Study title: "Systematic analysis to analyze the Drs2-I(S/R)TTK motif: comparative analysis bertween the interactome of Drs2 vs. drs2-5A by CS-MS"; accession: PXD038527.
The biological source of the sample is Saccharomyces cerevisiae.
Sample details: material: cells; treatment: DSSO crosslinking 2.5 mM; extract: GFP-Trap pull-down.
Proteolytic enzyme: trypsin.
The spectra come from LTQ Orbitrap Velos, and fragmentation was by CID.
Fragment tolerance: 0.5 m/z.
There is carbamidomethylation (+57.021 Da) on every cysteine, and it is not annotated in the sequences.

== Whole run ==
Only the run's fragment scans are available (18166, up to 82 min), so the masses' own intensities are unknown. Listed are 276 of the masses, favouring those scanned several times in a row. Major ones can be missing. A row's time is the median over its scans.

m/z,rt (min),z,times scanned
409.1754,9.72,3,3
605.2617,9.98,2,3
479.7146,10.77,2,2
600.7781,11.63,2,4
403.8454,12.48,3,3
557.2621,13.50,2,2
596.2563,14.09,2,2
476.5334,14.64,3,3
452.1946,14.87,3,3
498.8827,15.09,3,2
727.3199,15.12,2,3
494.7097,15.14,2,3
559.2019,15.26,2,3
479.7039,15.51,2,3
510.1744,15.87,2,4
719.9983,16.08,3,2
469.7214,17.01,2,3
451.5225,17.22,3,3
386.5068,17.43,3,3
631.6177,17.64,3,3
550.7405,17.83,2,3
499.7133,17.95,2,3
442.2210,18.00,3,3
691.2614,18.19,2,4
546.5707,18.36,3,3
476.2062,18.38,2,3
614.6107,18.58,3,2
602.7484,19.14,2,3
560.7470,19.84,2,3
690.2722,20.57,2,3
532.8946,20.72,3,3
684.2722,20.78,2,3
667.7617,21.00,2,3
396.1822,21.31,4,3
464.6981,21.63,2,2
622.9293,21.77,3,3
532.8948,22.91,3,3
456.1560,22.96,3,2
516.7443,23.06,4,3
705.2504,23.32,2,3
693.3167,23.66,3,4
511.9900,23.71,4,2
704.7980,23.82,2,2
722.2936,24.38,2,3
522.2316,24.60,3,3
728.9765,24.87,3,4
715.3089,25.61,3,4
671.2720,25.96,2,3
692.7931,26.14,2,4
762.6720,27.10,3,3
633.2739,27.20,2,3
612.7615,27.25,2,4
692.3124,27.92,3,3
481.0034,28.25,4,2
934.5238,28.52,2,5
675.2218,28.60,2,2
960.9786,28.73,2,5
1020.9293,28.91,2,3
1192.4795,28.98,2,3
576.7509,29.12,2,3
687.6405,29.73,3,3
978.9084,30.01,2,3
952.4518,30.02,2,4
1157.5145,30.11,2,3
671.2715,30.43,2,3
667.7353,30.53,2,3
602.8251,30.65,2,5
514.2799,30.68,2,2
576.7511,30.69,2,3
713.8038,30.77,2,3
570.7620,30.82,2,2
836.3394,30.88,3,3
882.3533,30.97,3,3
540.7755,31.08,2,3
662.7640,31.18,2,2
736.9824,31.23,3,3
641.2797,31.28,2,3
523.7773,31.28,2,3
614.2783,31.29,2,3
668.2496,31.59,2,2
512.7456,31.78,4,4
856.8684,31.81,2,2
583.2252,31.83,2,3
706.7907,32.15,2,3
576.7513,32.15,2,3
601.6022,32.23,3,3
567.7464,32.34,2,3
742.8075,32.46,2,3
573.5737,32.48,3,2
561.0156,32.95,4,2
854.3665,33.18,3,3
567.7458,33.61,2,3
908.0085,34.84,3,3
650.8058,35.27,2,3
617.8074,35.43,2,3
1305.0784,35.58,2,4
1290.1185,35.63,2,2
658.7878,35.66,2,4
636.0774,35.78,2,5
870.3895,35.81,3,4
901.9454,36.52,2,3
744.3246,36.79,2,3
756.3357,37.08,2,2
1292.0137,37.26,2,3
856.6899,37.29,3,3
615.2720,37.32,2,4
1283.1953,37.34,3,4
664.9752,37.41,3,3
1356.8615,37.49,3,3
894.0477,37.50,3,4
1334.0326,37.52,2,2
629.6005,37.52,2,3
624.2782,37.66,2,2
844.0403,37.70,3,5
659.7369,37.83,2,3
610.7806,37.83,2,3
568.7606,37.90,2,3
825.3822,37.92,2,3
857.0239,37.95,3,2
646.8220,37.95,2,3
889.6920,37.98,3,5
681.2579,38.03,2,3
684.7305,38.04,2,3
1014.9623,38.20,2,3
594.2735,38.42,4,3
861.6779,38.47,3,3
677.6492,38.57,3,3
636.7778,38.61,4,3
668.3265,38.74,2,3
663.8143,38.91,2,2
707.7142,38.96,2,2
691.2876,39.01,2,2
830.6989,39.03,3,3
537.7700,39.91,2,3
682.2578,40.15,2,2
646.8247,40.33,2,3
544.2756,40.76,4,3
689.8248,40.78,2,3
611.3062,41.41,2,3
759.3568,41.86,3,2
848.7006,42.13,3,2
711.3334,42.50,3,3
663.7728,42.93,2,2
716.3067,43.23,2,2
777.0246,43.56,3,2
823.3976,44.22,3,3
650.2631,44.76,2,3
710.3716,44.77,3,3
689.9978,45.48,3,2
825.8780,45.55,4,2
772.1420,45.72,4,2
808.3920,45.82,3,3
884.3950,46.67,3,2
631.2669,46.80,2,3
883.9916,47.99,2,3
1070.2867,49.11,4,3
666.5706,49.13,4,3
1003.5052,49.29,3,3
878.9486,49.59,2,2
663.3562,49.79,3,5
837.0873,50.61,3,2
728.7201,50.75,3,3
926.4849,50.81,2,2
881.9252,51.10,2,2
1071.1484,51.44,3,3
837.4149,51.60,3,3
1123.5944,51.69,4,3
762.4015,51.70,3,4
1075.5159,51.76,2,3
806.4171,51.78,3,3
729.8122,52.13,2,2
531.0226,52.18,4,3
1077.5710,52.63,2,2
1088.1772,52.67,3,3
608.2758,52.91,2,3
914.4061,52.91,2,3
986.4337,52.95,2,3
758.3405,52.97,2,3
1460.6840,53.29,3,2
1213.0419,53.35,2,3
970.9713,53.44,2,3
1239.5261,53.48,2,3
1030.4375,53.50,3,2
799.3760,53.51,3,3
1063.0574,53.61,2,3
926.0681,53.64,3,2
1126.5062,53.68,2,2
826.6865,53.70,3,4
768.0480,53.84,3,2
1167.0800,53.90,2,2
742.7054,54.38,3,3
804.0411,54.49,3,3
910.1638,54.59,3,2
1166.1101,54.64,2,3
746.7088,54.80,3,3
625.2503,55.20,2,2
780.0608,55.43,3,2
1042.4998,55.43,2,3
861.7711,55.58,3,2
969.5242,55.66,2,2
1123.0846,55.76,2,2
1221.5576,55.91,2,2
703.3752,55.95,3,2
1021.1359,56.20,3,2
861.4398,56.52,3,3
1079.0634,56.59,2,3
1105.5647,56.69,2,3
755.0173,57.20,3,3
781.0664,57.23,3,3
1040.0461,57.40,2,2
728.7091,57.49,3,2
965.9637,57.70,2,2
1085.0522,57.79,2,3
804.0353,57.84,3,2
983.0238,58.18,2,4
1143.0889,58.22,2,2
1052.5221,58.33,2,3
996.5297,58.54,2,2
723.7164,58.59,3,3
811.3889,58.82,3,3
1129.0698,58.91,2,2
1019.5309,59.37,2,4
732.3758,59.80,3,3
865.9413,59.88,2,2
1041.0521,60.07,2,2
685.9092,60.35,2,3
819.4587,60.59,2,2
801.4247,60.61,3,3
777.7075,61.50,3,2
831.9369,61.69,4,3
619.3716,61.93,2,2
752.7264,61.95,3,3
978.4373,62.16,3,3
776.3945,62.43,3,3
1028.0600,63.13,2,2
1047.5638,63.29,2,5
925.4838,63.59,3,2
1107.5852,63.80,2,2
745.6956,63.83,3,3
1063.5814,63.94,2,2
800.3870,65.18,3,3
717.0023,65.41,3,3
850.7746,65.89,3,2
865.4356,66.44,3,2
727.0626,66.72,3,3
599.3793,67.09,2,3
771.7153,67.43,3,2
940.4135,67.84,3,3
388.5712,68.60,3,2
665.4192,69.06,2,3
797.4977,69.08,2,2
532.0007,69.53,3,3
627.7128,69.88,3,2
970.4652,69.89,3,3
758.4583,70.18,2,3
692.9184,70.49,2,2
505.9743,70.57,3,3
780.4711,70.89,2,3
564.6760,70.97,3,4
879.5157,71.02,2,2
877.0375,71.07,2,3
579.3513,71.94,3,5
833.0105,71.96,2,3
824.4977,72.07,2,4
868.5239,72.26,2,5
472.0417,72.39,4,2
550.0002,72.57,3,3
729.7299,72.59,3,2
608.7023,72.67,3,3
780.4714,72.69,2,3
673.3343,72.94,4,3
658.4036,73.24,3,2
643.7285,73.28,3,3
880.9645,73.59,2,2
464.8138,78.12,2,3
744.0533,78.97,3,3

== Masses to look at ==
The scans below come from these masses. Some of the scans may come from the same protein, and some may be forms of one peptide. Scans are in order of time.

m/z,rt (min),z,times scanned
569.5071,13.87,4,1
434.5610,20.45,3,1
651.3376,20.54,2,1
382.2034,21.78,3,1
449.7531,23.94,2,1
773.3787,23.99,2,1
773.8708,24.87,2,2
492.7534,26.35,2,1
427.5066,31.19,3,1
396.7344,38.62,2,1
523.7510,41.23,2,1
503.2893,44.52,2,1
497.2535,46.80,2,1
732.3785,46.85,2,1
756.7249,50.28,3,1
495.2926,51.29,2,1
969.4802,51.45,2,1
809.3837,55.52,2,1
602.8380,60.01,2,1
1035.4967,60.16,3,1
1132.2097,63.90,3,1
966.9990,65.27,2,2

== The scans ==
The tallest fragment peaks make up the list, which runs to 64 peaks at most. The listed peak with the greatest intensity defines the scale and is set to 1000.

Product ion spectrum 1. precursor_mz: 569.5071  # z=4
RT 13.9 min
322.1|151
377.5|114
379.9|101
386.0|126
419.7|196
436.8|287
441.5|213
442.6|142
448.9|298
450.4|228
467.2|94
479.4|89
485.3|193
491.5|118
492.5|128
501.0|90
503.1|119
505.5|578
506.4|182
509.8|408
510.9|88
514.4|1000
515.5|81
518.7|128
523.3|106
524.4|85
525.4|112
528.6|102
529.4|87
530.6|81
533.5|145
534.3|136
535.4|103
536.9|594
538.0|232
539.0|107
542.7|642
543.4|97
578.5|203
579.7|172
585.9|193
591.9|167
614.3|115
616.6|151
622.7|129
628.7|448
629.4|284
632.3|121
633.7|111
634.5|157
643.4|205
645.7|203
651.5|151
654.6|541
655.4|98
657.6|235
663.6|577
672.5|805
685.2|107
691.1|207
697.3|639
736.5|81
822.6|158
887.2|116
Annotation: 643.4 (y_5), 514.4 (y_8²⁺), 628.7 (y_10²⁺), 672.5 (y_11²⁺), 736.5 (y_12²⁺), 822.6 (y_14²⁺), 887.2 (y_15²⁺), 697.3 (y_18³⁺), 503.1 (b_5), 632.3 (b_6), 614.3 (b_6-H2O)
Putative peptide: DATSQEN[+0.9840]GQSTQQQQPPHHR (85%)
Source protein: RNA-binding protein SRO9 (SRO9, P25567)

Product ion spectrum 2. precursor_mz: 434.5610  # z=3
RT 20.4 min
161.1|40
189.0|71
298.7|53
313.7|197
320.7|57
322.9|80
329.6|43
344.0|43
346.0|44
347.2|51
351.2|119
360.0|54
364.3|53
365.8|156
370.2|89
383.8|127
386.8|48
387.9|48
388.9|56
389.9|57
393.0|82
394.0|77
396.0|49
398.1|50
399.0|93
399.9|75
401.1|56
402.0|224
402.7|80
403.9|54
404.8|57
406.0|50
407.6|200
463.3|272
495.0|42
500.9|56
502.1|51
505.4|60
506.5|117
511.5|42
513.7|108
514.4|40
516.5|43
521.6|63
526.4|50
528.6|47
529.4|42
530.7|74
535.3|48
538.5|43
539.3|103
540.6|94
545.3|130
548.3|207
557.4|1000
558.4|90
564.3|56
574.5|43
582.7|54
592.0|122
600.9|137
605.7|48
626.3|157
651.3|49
Annotation: 626.3 (y_5), 313.7 (y_5²⁺), 463.3 (y_8²⁺), 513.7 (y_9²⁺), 557.4 (y_10²⁺), 600.9 (y_11²⁺), 189.0 (b_2), 592.0 (y_11-H2O²⁺), 161.1 (a_2)
Putative peptide: TSSTPTTPERPK (99%)
Source protein: Rho-GTPase-activating protein RGD3 (RGD3, P38870)

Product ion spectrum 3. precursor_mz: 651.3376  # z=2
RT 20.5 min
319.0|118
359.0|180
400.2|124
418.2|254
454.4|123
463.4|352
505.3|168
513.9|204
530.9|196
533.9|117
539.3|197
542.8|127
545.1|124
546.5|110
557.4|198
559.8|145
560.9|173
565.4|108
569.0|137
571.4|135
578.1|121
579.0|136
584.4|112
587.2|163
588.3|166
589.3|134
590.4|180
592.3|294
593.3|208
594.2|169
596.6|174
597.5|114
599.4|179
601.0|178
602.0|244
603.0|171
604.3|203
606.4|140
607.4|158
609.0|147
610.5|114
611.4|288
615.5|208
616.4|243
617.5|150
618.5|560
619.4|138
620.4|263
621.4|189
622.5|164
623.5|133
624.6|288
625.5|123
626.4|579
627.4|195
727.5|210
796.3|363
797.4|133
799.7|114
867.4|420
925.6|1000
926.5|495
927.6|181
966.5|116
Annotation: 400.2 (y_3), 626.4 (y_5), 727.5 (y_6), 925.6 (y_8), 463.4 (y_8²⁺), 557.4 (y_10²⁺ or b_6-H2O), 627.4 (y_5 M+1), 926.5 (y_8 M+1)
Putative peptide: TSSTPTTPERPK (99%)
Source protein: Rho-GTPase-activating protein RGD3 (RGD3, P38870)

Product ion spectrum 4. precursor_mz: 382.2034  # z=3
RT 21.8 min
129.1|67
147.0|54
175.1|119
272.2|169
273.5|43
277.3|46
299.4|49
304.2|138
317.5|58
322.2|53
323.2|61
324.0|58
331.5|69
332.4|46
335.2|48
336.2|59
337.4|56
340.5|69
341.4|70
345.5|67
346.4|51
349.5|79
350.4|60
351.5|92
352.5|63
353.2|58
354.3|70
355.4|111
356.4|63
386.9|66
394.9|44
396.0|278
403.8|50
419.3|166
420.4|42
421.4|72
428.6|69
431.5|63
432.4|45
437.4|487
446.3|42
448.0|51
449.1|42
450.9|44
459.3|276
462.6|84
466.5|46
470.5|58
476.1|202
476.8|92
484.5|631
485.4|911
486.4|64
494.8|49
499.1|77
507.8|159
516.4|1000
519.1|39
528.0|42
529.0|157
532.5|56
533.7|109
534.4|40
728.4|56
Annotation: 175.1 (y_1), 304.2 (y_2), 419.3 (y_3), 459.3 (y_7²⁺), 516.4 (y_8²⁺), 485.4 (b_4), 420.4 (y_3 M+1), 486.4 (b_4 M+1)
Putative peptide: INKEQIDER (95%)
Source protein: rRNA processing protein RCL1 (RCL1, Q08096)

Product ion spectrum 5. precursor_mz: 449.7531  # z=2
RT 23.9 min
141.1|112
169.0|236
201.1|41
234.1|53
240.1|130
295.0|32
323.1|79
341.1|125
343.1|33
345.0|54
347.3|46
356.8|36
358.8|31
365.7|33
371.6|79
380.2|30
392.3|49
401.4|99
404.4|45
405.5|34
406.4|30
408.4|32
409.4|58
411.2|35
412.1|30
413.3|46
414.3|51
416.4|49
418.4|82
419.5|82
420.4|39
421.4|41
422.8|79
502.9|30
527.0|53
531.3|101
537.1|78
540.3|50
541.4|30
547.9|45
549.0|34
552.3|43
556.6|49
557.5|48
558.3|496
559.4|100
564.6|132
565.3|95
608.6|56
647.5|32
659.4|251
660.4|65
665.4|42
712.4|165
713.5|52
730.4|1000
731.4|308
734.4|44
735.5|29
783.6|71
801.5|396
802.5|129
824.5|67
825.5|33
Annotation: 234.1 (y_2), 347.3 (y_3), 558.3 (y_5), 659.4 (y_6), 730.4 (y_7), 801.5 (y_8), 401.4 (y_8²⁺), 169.0 (b_2), 240.1 (b_3), 341.1 (b_4), 552.3 (b_6), 665.4 (b_7), 540.3 (y_5-H2O), 712.4 (y_7-H2O), 323.1 (b_4-H2O), 647.5 (b_7-H2O), 734.4 (b_8-H2O), 141.1 (a_2), 559.4 (y_5 M+1), 660.4 (y_6 M+1), 713.5 (y_7-H2O M+1), 731.4 (y_7 M+1), 802.5 (y_8 M+1)
Putative peptide: PAATPNLSK (90%)

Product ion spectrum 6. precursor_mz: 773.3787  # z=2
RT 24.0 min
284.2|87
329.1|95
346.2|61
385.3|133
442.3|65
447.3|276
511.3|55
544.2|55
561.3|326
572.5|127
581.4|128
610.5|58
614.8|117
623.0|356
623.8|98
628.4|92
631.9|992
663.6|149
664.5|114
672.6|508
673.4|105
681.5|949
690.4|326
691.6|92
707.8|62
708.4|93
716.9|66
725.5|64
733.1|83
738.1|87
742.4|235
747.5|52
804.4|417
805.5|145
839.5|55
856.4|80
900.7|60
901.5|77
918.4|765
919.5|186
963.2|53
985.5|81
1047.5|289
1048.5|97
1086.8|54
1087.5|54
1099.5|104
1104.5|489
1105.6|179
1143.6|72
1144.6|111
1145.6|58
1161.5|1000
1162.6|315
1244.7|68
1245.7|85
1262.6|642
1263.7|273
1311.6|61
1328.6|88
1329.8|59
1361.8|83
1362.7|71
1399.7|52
Annotation: 346.2 (y_3), 447.3 (y_4), 561.3 (y_5), 690.4 (y_6), 804.4 (y_7), 918.4 (y_8), 1047.5 (y_9), 1104.5 (y_10), 1161.5 (y_11), 581.4 (y_11²⁺), 1262.6 (y_12), 631.9 (y_12²⁺), 1361.8 (y_13), 681.5 (y_13²⁺), 716.9 (y_14²⁺), 284.2 (b_3), 385.3 (b_4), 442.3 (b_5), 628.4 (b_7), 742.4 (b_8), 856.4 (b_9), 985.5 (b_10), 1099.5 (b_11), 1328.6 (b_13), 1399.7 (b_14), 329.1 (y_3-NH3), 544.2 (y_5-NH3), 901.5 (y_8-NH3), 1087.5 (y_10-NH3), 1143.6 (y_11-H2O), 572.5 (y_11-H2O²⁺), 1244.7 (y_12-H2O), 725.5 (b_8-NH3), 839.5 (b_9-NH3), 1311.6 (b_13-NH3), 805.5 (y_7 M+1), 919.5 (y_8 M+1), 1048.5 (y_9 M+1), 1105.6 (y_10 M+1), 1162.6 (y_11 M+1), 1263.7 (y_12 M+1), 1329.8 (b_13 M+1), 1362.7 (y_13 M+1)
Putative peptide: IAVTGGENNENTQAK (99%)
Source protein: Increased sodium tolerance protein 2 (IST2, P38250)

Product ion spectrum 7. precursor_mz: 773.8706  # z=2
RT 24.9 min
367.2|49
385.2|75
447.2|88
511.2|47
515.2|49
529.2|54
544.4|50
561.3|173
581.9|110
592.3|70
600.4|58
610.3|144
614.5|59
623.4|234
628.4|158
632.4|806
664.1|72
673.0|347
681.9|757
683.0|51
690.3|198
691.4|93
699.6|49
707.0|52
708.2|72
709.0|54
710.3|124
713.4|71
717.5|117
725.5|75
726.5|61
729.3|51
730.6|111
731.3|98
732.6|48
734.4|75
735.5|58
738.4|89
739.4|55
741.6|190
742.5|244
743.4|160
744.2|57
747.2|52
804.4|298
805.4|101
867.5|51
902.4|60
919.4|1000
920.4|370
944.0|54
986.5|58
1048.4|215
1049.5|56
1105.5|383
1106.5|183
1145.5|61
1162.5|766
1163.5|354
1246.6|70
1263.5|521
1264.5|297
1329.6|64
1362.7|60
Against scan 6, the neutral mass is about 0.98 Da heavier. Recurring here: that scan's b_7, y_4, y_5, y_6, y_7, y_11²⁺, y_12²⁺ and y_13²⁺.
Annotation: 447.2 (y_4), 561.3 (y_5), 690.3 (y_6), 804.4 (y_7), 919.4 (y_8), 1048.4 (y_9), 1105.5 (y_10), 1162.5 (y_11), 581.9 (y_11²⁺), 1263.5 (y_12), 632.4 (y_12²⁺), 1362.7 (y_13), 681.9 (y_13²⁺), 717.5 (y_14²⁺), 385.2 (b_4), 628.4 (b_7), 743.4 (b_8), 986.5 (b_10), 1329.6 (b_13), 902.4 (y_8-NH3), 1145.5 (y_11-NH3), 623.4 (y_12-H2O²⁺), 673.0 (y_13-H2O²⁺), 367.2 (b_4-H2O), 610.3 (b_7-H2O), 600.4 (a_7), 691.4 (y_6 M+1), 744.2 (b_8 M+1), 805.4 (y_7 M+1), 920.4 (y_8 M+1), 1049.5 (y_9 M+1), 1106.5 (y_10 M+1), 1163.5 (y_11 M+1), 1264.5 (y_12 M+1)
Putative peptide: IAVTGGEN[+0.9840]NENTQAK (90%) / IAVTGGENN[+0.9840]ENTQAK (5%)
Source protein: Increased sodium tolerance protein 2 (IST2, P38250)

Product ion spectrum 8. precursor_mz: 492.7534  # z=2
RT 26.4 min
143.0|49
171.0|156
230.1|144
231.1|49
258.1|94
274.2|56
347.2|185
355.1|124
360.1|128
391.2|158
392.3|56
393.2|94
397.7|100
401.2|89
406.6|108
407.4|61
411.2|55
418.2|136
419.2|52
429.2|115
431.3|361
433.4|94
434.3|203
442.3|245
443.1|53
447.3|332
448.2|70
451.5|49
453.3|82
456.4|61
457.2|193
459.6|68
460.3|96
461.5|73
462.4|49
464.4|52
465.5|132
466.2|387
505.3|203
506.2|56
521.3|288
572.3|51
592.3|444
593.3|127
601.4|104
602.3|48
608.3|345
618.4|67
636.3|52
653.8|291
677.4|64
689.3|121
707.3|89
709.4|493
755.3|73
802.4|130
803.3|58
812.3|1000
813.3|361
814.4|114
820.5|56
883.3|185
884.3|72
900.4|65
Annotation: 347.2 (y_3), 434.3 (y_4), 521.3 (y_5), 608.3 (y_6), 709.4 (y_7), 464.4 (b_4), 258.1 (b_2-H2O), 360.1 (b_3-NH3), 707.3 (b_7-H2O), 820.5 (b_8-H2O)
Putative peptide: QFTSSSSIK (95%)
Source protein: Keratin, type I cytoskeletal 17 (KRT17, Q04695, Homo sapiens) (or a close relative), a common contaminant

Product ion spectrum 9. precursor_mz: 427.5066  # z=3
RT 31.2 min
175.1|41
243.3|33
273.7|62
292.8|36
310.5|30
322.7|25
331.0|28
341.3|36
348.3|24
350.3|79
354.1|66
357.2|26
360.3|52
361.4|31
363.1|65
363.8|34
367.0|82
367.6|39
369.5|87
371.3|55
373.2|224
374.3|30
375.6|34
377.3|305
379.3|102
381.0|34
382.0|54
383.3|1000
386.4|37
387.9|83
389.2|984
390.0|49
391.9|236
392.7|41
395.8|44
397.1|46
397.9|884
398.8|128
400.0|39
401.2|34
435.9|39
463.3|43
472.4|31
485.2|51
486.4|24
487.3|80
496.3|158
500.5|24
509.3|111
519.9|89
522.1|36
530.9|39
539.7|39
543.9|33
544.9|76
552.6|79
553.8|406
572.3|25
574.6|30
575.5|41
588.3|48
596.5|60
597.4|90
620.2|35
Annotation: 463.3 (y_6), 373.2 (b_6), 487.3 (b_8), 374.3 (b_6 M+1)
Putative peptide: SGGGGGGGGCGGGGGVSS (45%)
Source protein: Keratin, type I cytoskeletal 10 (KRT10, P13645, Homo sapiens) (or a close relative), a common contaminant, if the peptide is right

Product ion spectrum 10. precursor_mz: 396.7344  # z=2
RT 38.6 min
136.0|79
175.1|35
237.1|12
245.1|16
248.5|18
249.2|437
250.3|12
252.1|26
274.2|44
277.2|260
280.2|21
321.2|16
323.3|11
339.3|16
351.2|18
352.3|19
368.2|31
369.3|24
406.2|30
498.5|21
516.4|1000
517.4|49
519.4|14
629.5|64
Annotation: 516.4 (y_5), 277.2 (b_2), 629.5 (b_6-NH3), 249.2 (a_2), 136.0 (immonium Y), 517.4 (y_5 M+1)
Putative peptide: LYANALK (45%)
Source protein: Dual specificity protein phosphatase PPS1 (PPS1, P38148), if the peptide is right

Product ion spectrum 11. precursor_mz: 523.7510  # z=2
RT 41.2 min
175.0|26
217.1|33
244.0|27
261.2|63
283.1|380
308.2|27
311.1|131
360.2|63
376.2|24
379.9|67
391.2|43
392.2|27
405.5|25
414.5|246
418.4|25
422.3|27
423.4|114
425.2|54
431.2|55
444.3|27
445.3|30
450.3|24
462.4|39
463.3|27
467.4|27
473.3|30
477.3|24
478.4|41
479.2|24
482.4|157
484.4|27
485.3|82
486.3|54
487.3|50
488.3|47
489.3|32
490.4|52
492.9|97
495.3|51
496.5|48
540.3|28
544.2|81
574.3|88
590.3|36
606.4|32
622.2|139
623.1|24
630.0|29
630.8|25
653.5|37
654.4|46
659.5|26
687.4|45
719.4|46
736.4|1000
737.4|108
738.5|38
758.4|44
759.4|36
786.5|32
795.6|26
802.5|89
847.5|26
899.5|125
Annotation: 261.2 (y_2), 360.2 (y_3), 622.2 (y_5), 736.4 (y_6), 899.5 (y_7), 311.1 (b_2), 425.2 (b_3), 540.3 (b_4), 687.4 (b_5), 786.5 (b_6), 719.4 (y_6-NH3), 283.1 (a_2), 623.1 (y_5 M+1), 737.4 (y_6 M+1)
Putative peptide: FYNDFVNK (99%)
Source protein: Rho-GTPase-activating protein RGD3 (RGD3, P38870)

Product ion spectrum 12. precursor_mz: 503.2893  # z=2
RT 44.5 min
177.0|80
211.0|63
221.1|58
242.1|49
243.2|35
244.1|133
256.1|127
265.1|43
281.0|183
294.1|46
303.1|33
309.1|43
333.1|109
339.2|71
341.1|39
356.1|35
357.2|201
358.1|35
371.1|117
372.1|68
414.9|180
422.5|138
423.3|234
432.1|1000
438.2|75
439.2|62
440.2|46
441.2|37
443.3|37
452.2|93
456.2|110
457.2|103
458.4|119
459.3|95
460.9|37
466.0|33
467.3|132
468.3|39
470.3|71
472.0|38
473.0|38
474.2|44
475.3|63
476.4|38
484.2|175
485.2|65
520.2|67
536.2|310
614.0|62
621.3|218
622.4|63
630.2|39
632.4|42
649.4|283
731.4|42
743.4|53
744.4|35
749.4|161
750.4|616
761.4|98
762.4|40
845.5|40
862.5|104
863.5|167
Annotation: 294.1 (y_2), 536.2 (y_4), 649.4 (y_5), 750.4 (y_6), 863.5 (y_7), 432.1 (y_7²⁺), 256.1 (b_3), 357.2 (b_4), 470.3 (b_5), 632.4 (y_5-NH3), 845.5 (y_7-H2O), 423.3 (y_7-H2O²⁺), 339.2 (b_4-H2O), 452.2 (b_5-H2O), 358.1 (b_4 M+1)
Putative peptide: AAITLNQFK (99%)
Source protein: Probable S-adenosylmethionine-dependent methyltransferase CRG1 (CRG1, P38892)

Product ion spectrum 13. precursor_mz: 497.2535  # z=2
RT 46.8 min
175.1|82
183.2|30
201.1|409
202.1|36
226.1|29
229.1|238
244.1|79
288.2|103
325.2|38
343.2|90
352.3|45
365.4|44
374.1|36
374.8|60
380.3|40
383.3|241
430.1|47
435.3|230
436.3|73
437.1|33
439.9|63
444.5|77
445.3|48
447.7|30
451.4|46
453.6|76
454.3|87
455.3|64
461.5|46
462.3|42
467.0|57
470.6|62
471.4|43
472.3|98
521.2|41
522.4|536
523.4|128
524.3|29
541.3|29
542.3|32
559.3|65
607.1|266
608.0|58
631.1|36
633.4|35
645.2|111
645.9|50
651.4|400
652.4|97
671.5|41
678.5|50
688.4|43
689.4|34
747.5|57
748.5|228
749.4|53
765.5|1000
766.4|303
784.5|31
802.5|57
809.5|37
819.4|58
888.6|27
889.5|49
Annotation: 175.1 (y_1), 288.2 (y_2), 435.3 (y_3), 522.4 (y_4), 651.4 (y_5), 765.5 (y_6), 383.3 (y_6²⁺), 229.1 (b_2), 343.2 (b_3), 472.3 (b_4), 559.3 (b_5), 819.4 (b_7), 633.4 (y_5-H2O), 747.5 (y_6-H2O), 748.5 (y_6-NH3), 325.2 (b_3-H2O), 454.3 (b_4-H2O), 541.3 (b_5-H2O), 542.3 (b_5-NH3), 688.4 (b_6-H2O), 802.5 (b_7-NH3), 201.1 (a_2), 436.3 (y_3 M+1), 523.4 (y_4 M+1), 652.4 (y_5 M+1), 749.4 (y_6-NH3 M+1), 766.4 (y_6 M+1)
Putative peptide: DLNESFLR (99%)
Source protein: Rho-GTPase-activating protein RGD3 (RGD3, P38870)

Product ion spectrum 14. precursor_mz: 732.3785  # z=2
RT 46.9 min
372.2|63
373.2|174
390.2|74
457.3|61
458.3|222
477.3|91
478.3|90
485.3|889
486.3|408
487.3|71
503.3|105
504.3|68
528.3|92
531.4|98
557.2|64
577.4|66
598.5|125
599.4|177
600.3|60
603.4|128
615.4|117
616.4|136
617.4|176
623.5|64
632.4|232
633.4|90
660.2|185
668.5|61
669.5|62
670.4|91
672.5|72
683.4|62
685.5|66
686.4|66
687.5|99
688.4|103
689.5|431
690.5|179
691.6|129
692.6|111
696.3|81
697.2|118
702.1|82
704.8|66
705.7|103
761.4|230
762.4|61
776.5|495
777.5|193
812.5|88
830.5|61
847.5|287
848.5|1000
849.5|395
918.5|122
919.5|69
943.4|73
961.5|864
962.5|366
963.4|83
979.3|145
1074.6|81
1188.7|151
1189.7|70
Annotation: 531.4 (y_4), 761.4 (y_6), 848.5 (y_7), 961.5 (y_8), 1074.6 (y_9), 1188.7 (y_10), 668.5 (y_11²⁺), 390.2 (b_3), 503.3 (b_4), 616.4 (b_5), 830.5 (y_7-H2O), 372.2 (b_3-H2O), 373.2 (b_3-NH3), 485.3 (b_4-H2O), 598.5 (b_5-H2O), 599.4 (b_5-NH3), 685.5 (b_6-H2O), 686.4 (b_6-NH3), 600.3 (b_5-NH3 M+1), 762.4 (y_6 M+1), 849.5 (y_7 M+1), 962.5 (y_8 M+1), 1189.7 (y_10 M+1)
Putative peptide: QFNIISTEQVER (99%)
Source protein: Rho-GTPase-activating protein RGD3 (RGD3, P38870)

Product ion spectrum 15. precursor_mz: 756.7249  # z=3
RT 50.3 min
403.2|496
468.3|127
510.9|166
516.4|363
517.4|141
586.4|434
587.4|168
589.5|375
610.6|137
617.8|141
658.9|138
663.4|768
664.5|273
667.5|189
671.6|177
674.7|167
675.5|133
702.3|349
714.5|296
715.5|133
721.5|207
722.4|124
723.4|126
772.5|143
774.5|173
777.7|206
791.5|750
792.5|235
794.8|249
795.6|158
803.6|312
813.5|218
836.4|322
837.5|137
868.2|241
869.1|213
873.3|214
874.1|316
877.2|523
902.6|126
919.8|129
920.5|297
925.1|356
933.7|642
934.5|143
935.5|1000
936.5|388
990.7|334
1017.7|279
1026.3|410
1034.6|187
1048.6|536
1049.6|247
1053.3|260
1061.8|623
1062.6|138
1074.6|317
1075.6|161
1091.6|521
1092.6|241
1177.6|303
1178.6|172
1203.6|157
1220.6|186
Annotation: 935.5 (y_8), 468.3 (y_8²⁺), 1048.6 (y_9), 1177.6 (y_10), 589.5 (y_10²⁺), 617.8 (y_11²⁺), 791.5 (b_7), 920.5 (b_8), 1034.6 (b_9), 1091.6 (b_10), 1220.6 (b_11), 667.5 (b_12²⁺), 772.5 (b_14²⁺), 1061.8 (b_19²⁺), 792.5 (b_7 M+1), 936.5 (y_8 M+1), 1049.6 (y_9 M+1), 1092.6 (b_10 M+1), 1178.6 (y_10 M+1)
Putative peptide: VLFQMTAENGEILPDKTFSK (99%)
Source protein: Protein SOV1, mitochondrial (SOV1, Q04748)

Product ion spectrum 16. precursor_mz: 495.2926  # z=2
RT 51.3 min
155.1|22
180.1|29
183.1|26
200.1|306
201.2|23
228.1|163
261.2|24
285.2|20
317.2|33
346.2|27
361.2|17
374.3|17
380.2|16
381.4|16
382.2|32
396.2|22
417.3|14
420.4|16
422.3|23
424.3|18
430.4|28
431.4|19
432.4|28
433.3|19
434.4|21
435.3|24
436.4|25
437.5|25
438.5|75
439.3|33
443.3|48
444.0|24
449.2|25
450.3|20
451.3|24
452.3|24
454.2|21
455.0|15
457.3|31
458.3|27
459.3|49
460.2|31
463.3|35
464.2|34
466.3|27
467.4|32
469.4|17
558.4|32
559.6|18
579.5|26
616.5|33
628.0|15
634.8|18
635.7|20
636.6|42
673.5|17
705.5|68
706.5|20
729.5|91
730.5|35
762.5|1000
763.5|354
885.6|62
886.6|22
Annotation: 317.2 (y_3), 430.4 (y_4), 558.4 (y_5), 705.5 (y_6), 762.5 (y_7), 228.1 (b_2), 285.2 (b_3), 432.4 (b_4), 200.1 (a_2), 706.5 (y_6 M+1), 763.5 (y_7 M+1)
Putative peptide: NIGFQIGLK (99%)
Source protein: Trafficking protein particle complex subunit 33 (TRS33, Q99394)

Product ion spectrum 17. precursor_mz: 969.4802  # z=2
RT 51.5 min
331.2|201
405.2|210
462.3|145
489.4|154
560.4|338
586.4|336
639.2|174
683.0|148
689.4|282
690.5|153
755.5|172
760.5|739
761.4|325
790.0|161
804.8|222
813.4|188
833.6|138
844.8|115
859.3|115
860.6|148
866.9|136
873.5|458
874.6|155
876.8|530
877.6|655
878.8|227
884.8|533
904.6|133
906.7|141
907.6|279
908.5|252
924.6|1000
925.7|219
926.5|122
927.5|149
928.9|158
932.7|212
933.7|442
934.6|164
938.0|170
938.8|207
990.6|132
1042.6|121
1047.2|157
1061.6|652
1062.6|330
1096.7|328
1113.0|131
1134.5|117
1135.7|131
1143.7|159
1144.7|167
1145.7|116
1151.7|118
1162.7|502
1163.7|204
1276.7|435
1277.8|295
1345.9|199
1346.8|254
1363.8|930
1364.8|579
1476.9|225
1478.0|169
Annotation: 489.4 (y_3), 560.4 (y_4), 689.4 (y_5), 760.5 (y_6), 873.5 (y_7), 1061.6 (y_9), 1162.7 (y_10), 1276.7 (y_11), 639.2 (y_11²⁺), 1363.8 (y_12), 1476.9 (y_13), 804.8 (y_14²⁺), 884.8 (y_15²⁺), 331.2 (b_3), 462.3 (b_4), 690.5 (y_5 M+1), 761.4 (y_6 M+1), 874.6 (y_7 M+1), 1062.6 (y_9 M+1), 1163.7 (y_10 M+1), 1277.8 (y_11 M+1), 1364.8 (y_12 M+1), 1478.0 (y_13 M+1)
Putative peptide: AVCMLSNTTSIAEAWKR (99%)
Source protein: Tubulin alpha-1 chain (TUB1, P09733)

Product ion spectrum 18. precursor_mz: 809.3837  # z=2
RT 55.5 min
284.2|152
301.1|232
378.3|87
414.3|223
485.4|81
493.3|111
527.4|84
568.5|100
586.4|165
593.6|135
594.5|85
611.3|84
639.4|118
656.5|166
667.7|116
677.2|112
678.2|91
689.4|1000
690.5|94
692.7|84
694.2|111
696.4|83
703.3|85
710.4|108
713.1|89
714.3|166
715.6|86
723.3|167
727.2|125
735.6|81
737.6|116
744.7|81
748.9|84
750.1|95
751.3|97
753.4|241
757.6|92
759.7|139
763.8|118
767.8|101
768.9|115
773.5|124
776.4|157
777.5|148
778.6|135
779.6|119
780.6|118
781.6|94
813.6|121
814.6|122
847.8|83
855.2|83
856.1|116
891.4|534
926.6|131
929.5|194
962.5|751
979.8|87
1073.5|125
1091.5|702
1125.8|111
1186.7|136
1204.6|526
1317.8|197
Annotation: 378.3 (y_3), 493.3 (y_4), 689.4 (y_6), 891.4 (y_8), 962.5 (y_9), 1091.5 (y_10), 1204.6 (y_11), 1317.8 (y_12), 301.1 (b_2), 414.3 (b_3), 527.4 (b_4), 656.5 (b_5), 814.6 (b_7), 929.5 (b_8), 1073.5 (y_10-H2O), 284.2 (b_2-NH3), 639.4 (b_5-NH3), 710.4 (b_6-NH3), 690.5 (y_6 M+1)
Putative peptide: WNILEASDPVDACK (99%)
Source protein: Rho-GTPase-activating protein RGD3 (RGD3, P38870)

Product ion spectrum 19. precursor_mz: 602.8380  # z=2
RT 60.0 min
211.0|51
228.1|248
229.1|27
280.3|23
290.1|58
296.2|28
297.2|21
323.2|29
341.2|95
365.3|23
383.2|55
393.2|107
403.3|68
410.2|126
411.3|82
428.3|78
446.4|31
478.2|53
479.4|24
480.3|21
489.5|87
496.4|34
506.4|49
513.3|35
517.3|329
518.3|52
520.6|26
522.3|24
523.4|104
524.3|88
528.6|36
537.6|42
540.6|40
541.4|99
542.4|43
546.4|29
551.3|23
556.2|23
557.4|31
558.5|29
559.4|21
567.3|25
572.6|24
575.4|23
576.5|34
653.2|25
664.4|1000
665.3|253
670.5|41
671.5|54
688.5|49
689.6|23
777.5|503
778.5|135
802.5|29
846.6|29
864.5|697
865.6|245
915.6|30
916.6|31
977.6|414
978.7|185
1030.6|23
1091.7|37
Annotation: 290.1 (y_2), 403.3 (y_3), 517.3 (y_4), 664.4 (y_5), 777.5 (y_6), 864.5 (y_7), 977.6 (y_8), 489.5 (y_8²⁺), 1091.7 (y_9), 228.1 (b_2), 341.2 (b_3), 428.3 (b_4), 541.4 (b_5), 688.5 (b_6), 802.5 (b_7), 915.6 (b_8), 1030.6 (b_9), 323.2 (b_3-H2O), 410.2 (b_4-H2O), 523.4 (b_5-H2O), 670.5 (b_6-H2O), 513.3 (a_5), 518.3 (y_4 M+1), 542.4 (b_5 M+1), 665.3 (y_5 M+1), 689.6 (b_6 M+1), 778.5 (y_6 M+1), 865.6 (y_7 M+1), 978.7 (y_8 M+1)
Putative peptide: LNLSLFNIDR (99%)
Source protein: Rho-GTPase-activating protein RGD3 (RGD3, P38870)

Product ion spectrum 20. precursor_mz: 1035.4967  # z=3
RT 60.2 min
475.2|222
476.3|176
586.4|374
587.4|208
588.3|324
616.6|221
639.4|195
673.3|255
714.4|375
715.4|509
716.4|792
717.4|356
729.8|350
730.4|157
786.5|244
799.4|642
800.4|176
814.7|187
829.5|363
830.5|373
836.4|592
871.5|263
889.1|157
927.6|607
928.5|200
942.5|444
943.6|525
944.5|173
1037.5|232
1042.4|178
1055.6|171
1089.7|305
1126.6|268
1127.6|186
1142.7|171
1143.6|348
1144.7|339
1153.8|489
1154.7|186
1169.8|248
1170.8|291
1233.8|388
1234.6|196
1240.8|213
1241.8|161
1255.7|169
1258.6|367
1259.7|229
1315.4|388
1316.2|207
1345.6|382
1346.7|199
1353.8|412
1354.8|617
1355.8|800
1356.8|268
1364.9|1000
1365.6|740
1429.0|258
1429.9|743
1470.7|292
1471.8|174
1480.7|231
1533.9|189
Annotation: 639.4 (y_5), 799.4 (y_6), 927.6 (y_8), 1042.4 (y_9), 1143.6 (y_10), 1258.6 (y_11), 1345.6 (y_12), 1533.9 (y_14), 836.4 (b_7), 786.5 (b_14²⁺), 1089.7 (b_20²⁺), 1153.8 (b_22²⁺), 1233.8 (b_23²⁺), 1315.4 (b_24²⁺), 1364.9 (b_25²⁺), 1429.0 (b_26²⁺), 1470.7 (b_27-H2O²⁺), 673.3 (b_12²⁺ or y_12²⁺), 871.5 (b_16-H2O²⁺ or y_16-H2O²⁺), 800.4 (y_6 M+1), 928.5 (y_8 M+1), 1259.7 (y_11 M+1), 1346.7 (y_12 M+1)
Putative peptide: IHNNDEIPADIILLSTSDTDGACYVETK (99%)
Source protein: Phospholipid-transporting ATPase DNF1 (DNF1, P32660)

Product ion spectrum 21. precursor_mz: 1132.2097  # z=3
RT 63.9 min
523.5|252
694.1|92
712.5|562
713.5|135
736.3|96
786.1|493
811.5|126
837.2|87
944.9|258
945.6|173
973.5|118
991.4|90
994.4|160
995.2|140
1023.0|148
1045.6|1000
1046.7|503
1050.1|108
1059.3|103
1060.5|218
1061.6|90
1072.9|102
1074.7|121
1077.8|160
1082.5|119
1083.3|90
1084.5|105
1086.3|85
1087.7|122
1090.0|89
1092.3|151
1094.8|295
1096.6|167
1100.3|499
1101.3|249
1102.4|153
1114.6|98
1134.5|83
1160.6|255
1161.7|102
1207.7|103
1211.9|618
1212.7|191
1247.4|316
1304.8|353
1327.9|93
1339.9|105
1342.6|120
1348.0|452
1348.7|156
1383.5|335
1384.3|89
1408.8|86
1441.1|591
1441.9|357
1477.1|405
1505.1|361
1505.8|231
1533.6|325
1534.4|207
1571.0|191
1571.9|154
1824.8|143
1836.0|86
Annotation: 712.5 (y_6), 811.5 (y_7), 1045.6 (y_9), 523.5 (y_9²⁺), 1160.6 (y_10), 694.1 (y_12²⁺), 1571.0 (y_14), 786.1 (y_14²⁺), 944.9 (y_17²⁺), 1059.3 (y_19²⁺), 1094.8 (y_20²⁺), 1211.9 (y_22²⁺), 1247.4 (y_23²⁺), 1348.0 (y_25²⁺), 1383.5 (y_26²⁺), 1505.1 (y_29²⁺), 1533.6 (y_30²⁺), 1060.5 (y_31³⁺), 973.5 (b_11), 1207.7 (b_13), 1824.8 (b_19), 1342.6 (b_27²⁺), 1441.1 (y_27²⁺ or b_29²⁺), 713.5 (y_6 M+1), 1046.7 (y_9 M+1), 1161.7 (y_10 M+1), 1571.9 (y_14 M+1)
Putative peptide: TDLGGADASNAYAAEVGNFPSLIDPHVPTYGFK (99%)
Source protein: Protein HBT1 (HBT1, Q07653)

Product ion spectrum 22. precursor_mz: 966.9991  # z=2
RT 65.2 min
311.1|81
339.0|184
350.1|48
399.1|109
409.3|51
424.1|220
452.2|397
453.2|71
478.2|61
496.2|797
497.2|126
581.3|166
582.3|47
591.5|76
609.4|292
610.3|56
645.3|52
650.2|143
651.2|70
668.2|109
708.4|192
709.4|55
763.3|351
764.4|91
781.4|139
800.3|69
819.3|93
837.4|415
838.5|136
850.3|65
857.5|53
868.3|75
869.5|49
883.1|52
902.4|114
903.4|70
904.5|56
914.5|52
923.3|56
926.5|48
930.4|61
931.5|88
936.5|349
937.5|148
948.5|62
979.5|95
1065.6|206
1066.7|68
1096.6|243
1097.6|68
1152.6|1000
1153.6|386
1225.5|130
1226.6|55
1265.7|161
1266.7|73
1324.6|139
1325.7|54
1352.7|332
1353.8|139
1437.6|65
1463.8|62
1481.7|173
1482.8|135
Annotation: 399.1 (y_3), 496.2 (y_4), 609.4 (y_5), 708.4 (y_6), 837.4 (y_7), 936.5 (y_8), 1065.6 (y_9), 1152.6 (y_10), 1265.7 (y_11), 1352.7 (y_12), 1481.7 (y_13), 339.0 (b_3), 452.2 (b_4), 581.3 (b_5), 668.2 (b_6), 781.4 (b_7), 868.3 (b_8), 1096.6 (b_10), 1225.5 (b_11), 1324.6 (b_12), 1437.6 (b_13), 478.2 (y_4-H2O), 591.5 (y_5-H2O), 1463.8 (y_13-H2O), 650.2 (b_6-H2O), 763.3 (b_7-H2O), 850.3 (b_8-H2O), 979.5 (b_9-H2O), 311.1 (a_3), 453.2 (b_4 M+1), 497.2 (y_4 M+1), 582.3 (b_5 M+1), 610.3 (y_5 M+1), 709.4 (y_6 M+1), 838.5 (y_7 M+1), 869.5 (b_8 M+1), 937.5 (y_8 M+1), 1066.7 (y_9 M+1), 1097.6 (b_10 M+1), 1153.6 (y_10 M+1), 1226.6 (b_11 M+1), 1266.7 (y_11 M+1), 1325.7 (b_12 M+1), 1353.8 (y_12 M+1), 1482.8 (y_13 M+1)
Putative peptide: [-17.0265]-QNLIESISEVEVLPHDK (99%)
Source protein: Protein phosphatase 1 regulatory subunit SDS22 (SDS22, P36047)

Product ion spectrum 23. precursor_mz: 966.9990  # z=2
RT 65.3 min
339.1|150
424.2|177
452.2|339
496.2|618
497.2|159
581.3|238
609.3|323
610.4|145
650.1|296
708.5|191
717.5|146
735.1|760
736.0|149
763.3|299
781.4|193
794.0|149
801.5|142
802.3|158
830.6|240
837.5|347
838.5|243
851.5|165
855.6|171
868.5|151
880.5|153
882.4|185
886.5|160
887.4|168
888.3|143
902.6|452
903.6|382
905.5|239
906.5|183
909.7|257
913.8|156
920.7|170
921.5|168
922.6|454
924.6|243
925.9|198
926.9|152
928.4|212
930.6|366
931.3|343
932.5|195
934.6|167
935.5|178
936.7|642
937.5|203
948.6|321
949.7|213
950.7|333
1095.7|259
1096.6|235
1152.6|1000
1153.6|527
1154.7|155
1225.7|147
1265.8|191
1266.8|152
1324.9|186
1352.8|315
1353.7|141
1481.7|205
The same precursor as scan 22 and at about the same time. Shared peaks include that scan's y_5, y_6, y_7, y_8, y_10, y_11, y_12 and y_13.
Annotation: 496.2 (y_4), 609.3 (y_5), 708.5 (y_6), 837.5 (y_7), 936.7 (y_8), 1152.6 (y_10), 1265.8 (y_11), 1352.8 (y_12), 1481.7 (y_13), 339.1 (b_3), 452.2 (b_4), 581.3 (b_5), 781.4 (b_7), 868.5 (b_8), 763.3 (b_7-H2O), 424.2 (a_4), 497.2 (y_4 M+1), 610.4 (y_5 M+1), 838.5 (y_7 M+1), 937.5 (y_8 M+1), 1153.6 (y_10 M+1), 1266.8 (y_11 M+1), 1353.7 (y_12 M+1)
Putative peptide: [-17.0265]-QNLIESISEVEVLPHDK (99%)
Source protein: Protein phosphatase 1 regulatory subunit SDS22 (SDS22, P36047)

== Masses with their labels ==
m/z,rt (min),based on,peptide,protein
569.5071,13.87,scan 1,DATSQEN[+0.9840]GQSTQQQQPPHHR,SRO9
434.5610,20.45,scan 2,TSSTPTTPERPK,RGD3
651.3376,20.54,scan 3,TSSTPTTPERPK,RGD3
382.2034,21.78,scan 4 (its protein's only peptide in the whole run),INKEQIDER,RCL1 (rests on one peptide)
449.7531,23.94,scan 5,PAATPNLSK,-
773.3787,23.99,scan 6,IAVTGGENNENTQAK,IST2
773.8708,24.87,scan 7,IAVTGGEN[+0.9840]NENTQAK (site uncertain),IST2
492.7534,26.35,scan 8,QFTSSSSIK,"KRT17 of Homo sapiens (or a close relative), a contaminant"
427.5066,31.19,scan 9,SGGGGGGGGCGGGGGVSS (only a guess),"KRT10 of Homo sapiens (or a close relative), a contaminant, if the peptide is right"
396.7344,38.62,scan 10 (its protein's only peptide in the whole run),LYANALK (only a guess),"PPS1, if the peptide is right (rests on one peptide)"
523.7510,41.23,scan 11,FYNDFVNK,RGD3
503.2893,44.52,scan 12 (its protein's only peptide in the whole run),AAITLNQFK,CRG1 (rests on one peptide)
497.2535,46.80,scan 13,DLNESFLR,RGD3
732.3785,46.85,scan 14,QFNIISTEQVER,RGD3
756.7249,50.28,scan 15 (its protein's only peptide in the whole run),VLFQMTAENGEILPDKTFSK,SOV1 (rests on one peptide)
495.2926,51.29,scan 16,NIGFQIGLK,TRS33
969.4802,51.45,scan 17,AVCMLSNTTSIAEAWKR,TUB1
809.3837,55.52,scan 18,WNILEASDPVDACK,RGD3
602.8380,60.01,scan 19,LNLSLFNIDR,RGD3
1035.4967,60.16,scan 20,IHNNDEIPADIILLSTSDTDGACYVETK,DNF1
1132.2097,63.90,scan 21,TDLGGADASNAYAAEVGNFPSLIDPHVPTYGFK,HBT1
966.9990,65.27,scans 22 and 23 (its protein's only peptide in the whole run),[-17.0265]-QNLIESISEVEVLPHDK,SDS22 (rests on one peptide)

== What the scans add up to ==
- Scans 2, 3, 11, 13, 14, 18 and 19: 6 peptides of Rho-GTPase-activating protein RGD3 (RGD3, P38870). These scans cover residues 66-73, 102-113, 124-131, 260-269, 477-490 and 757-768 of its 785 residues.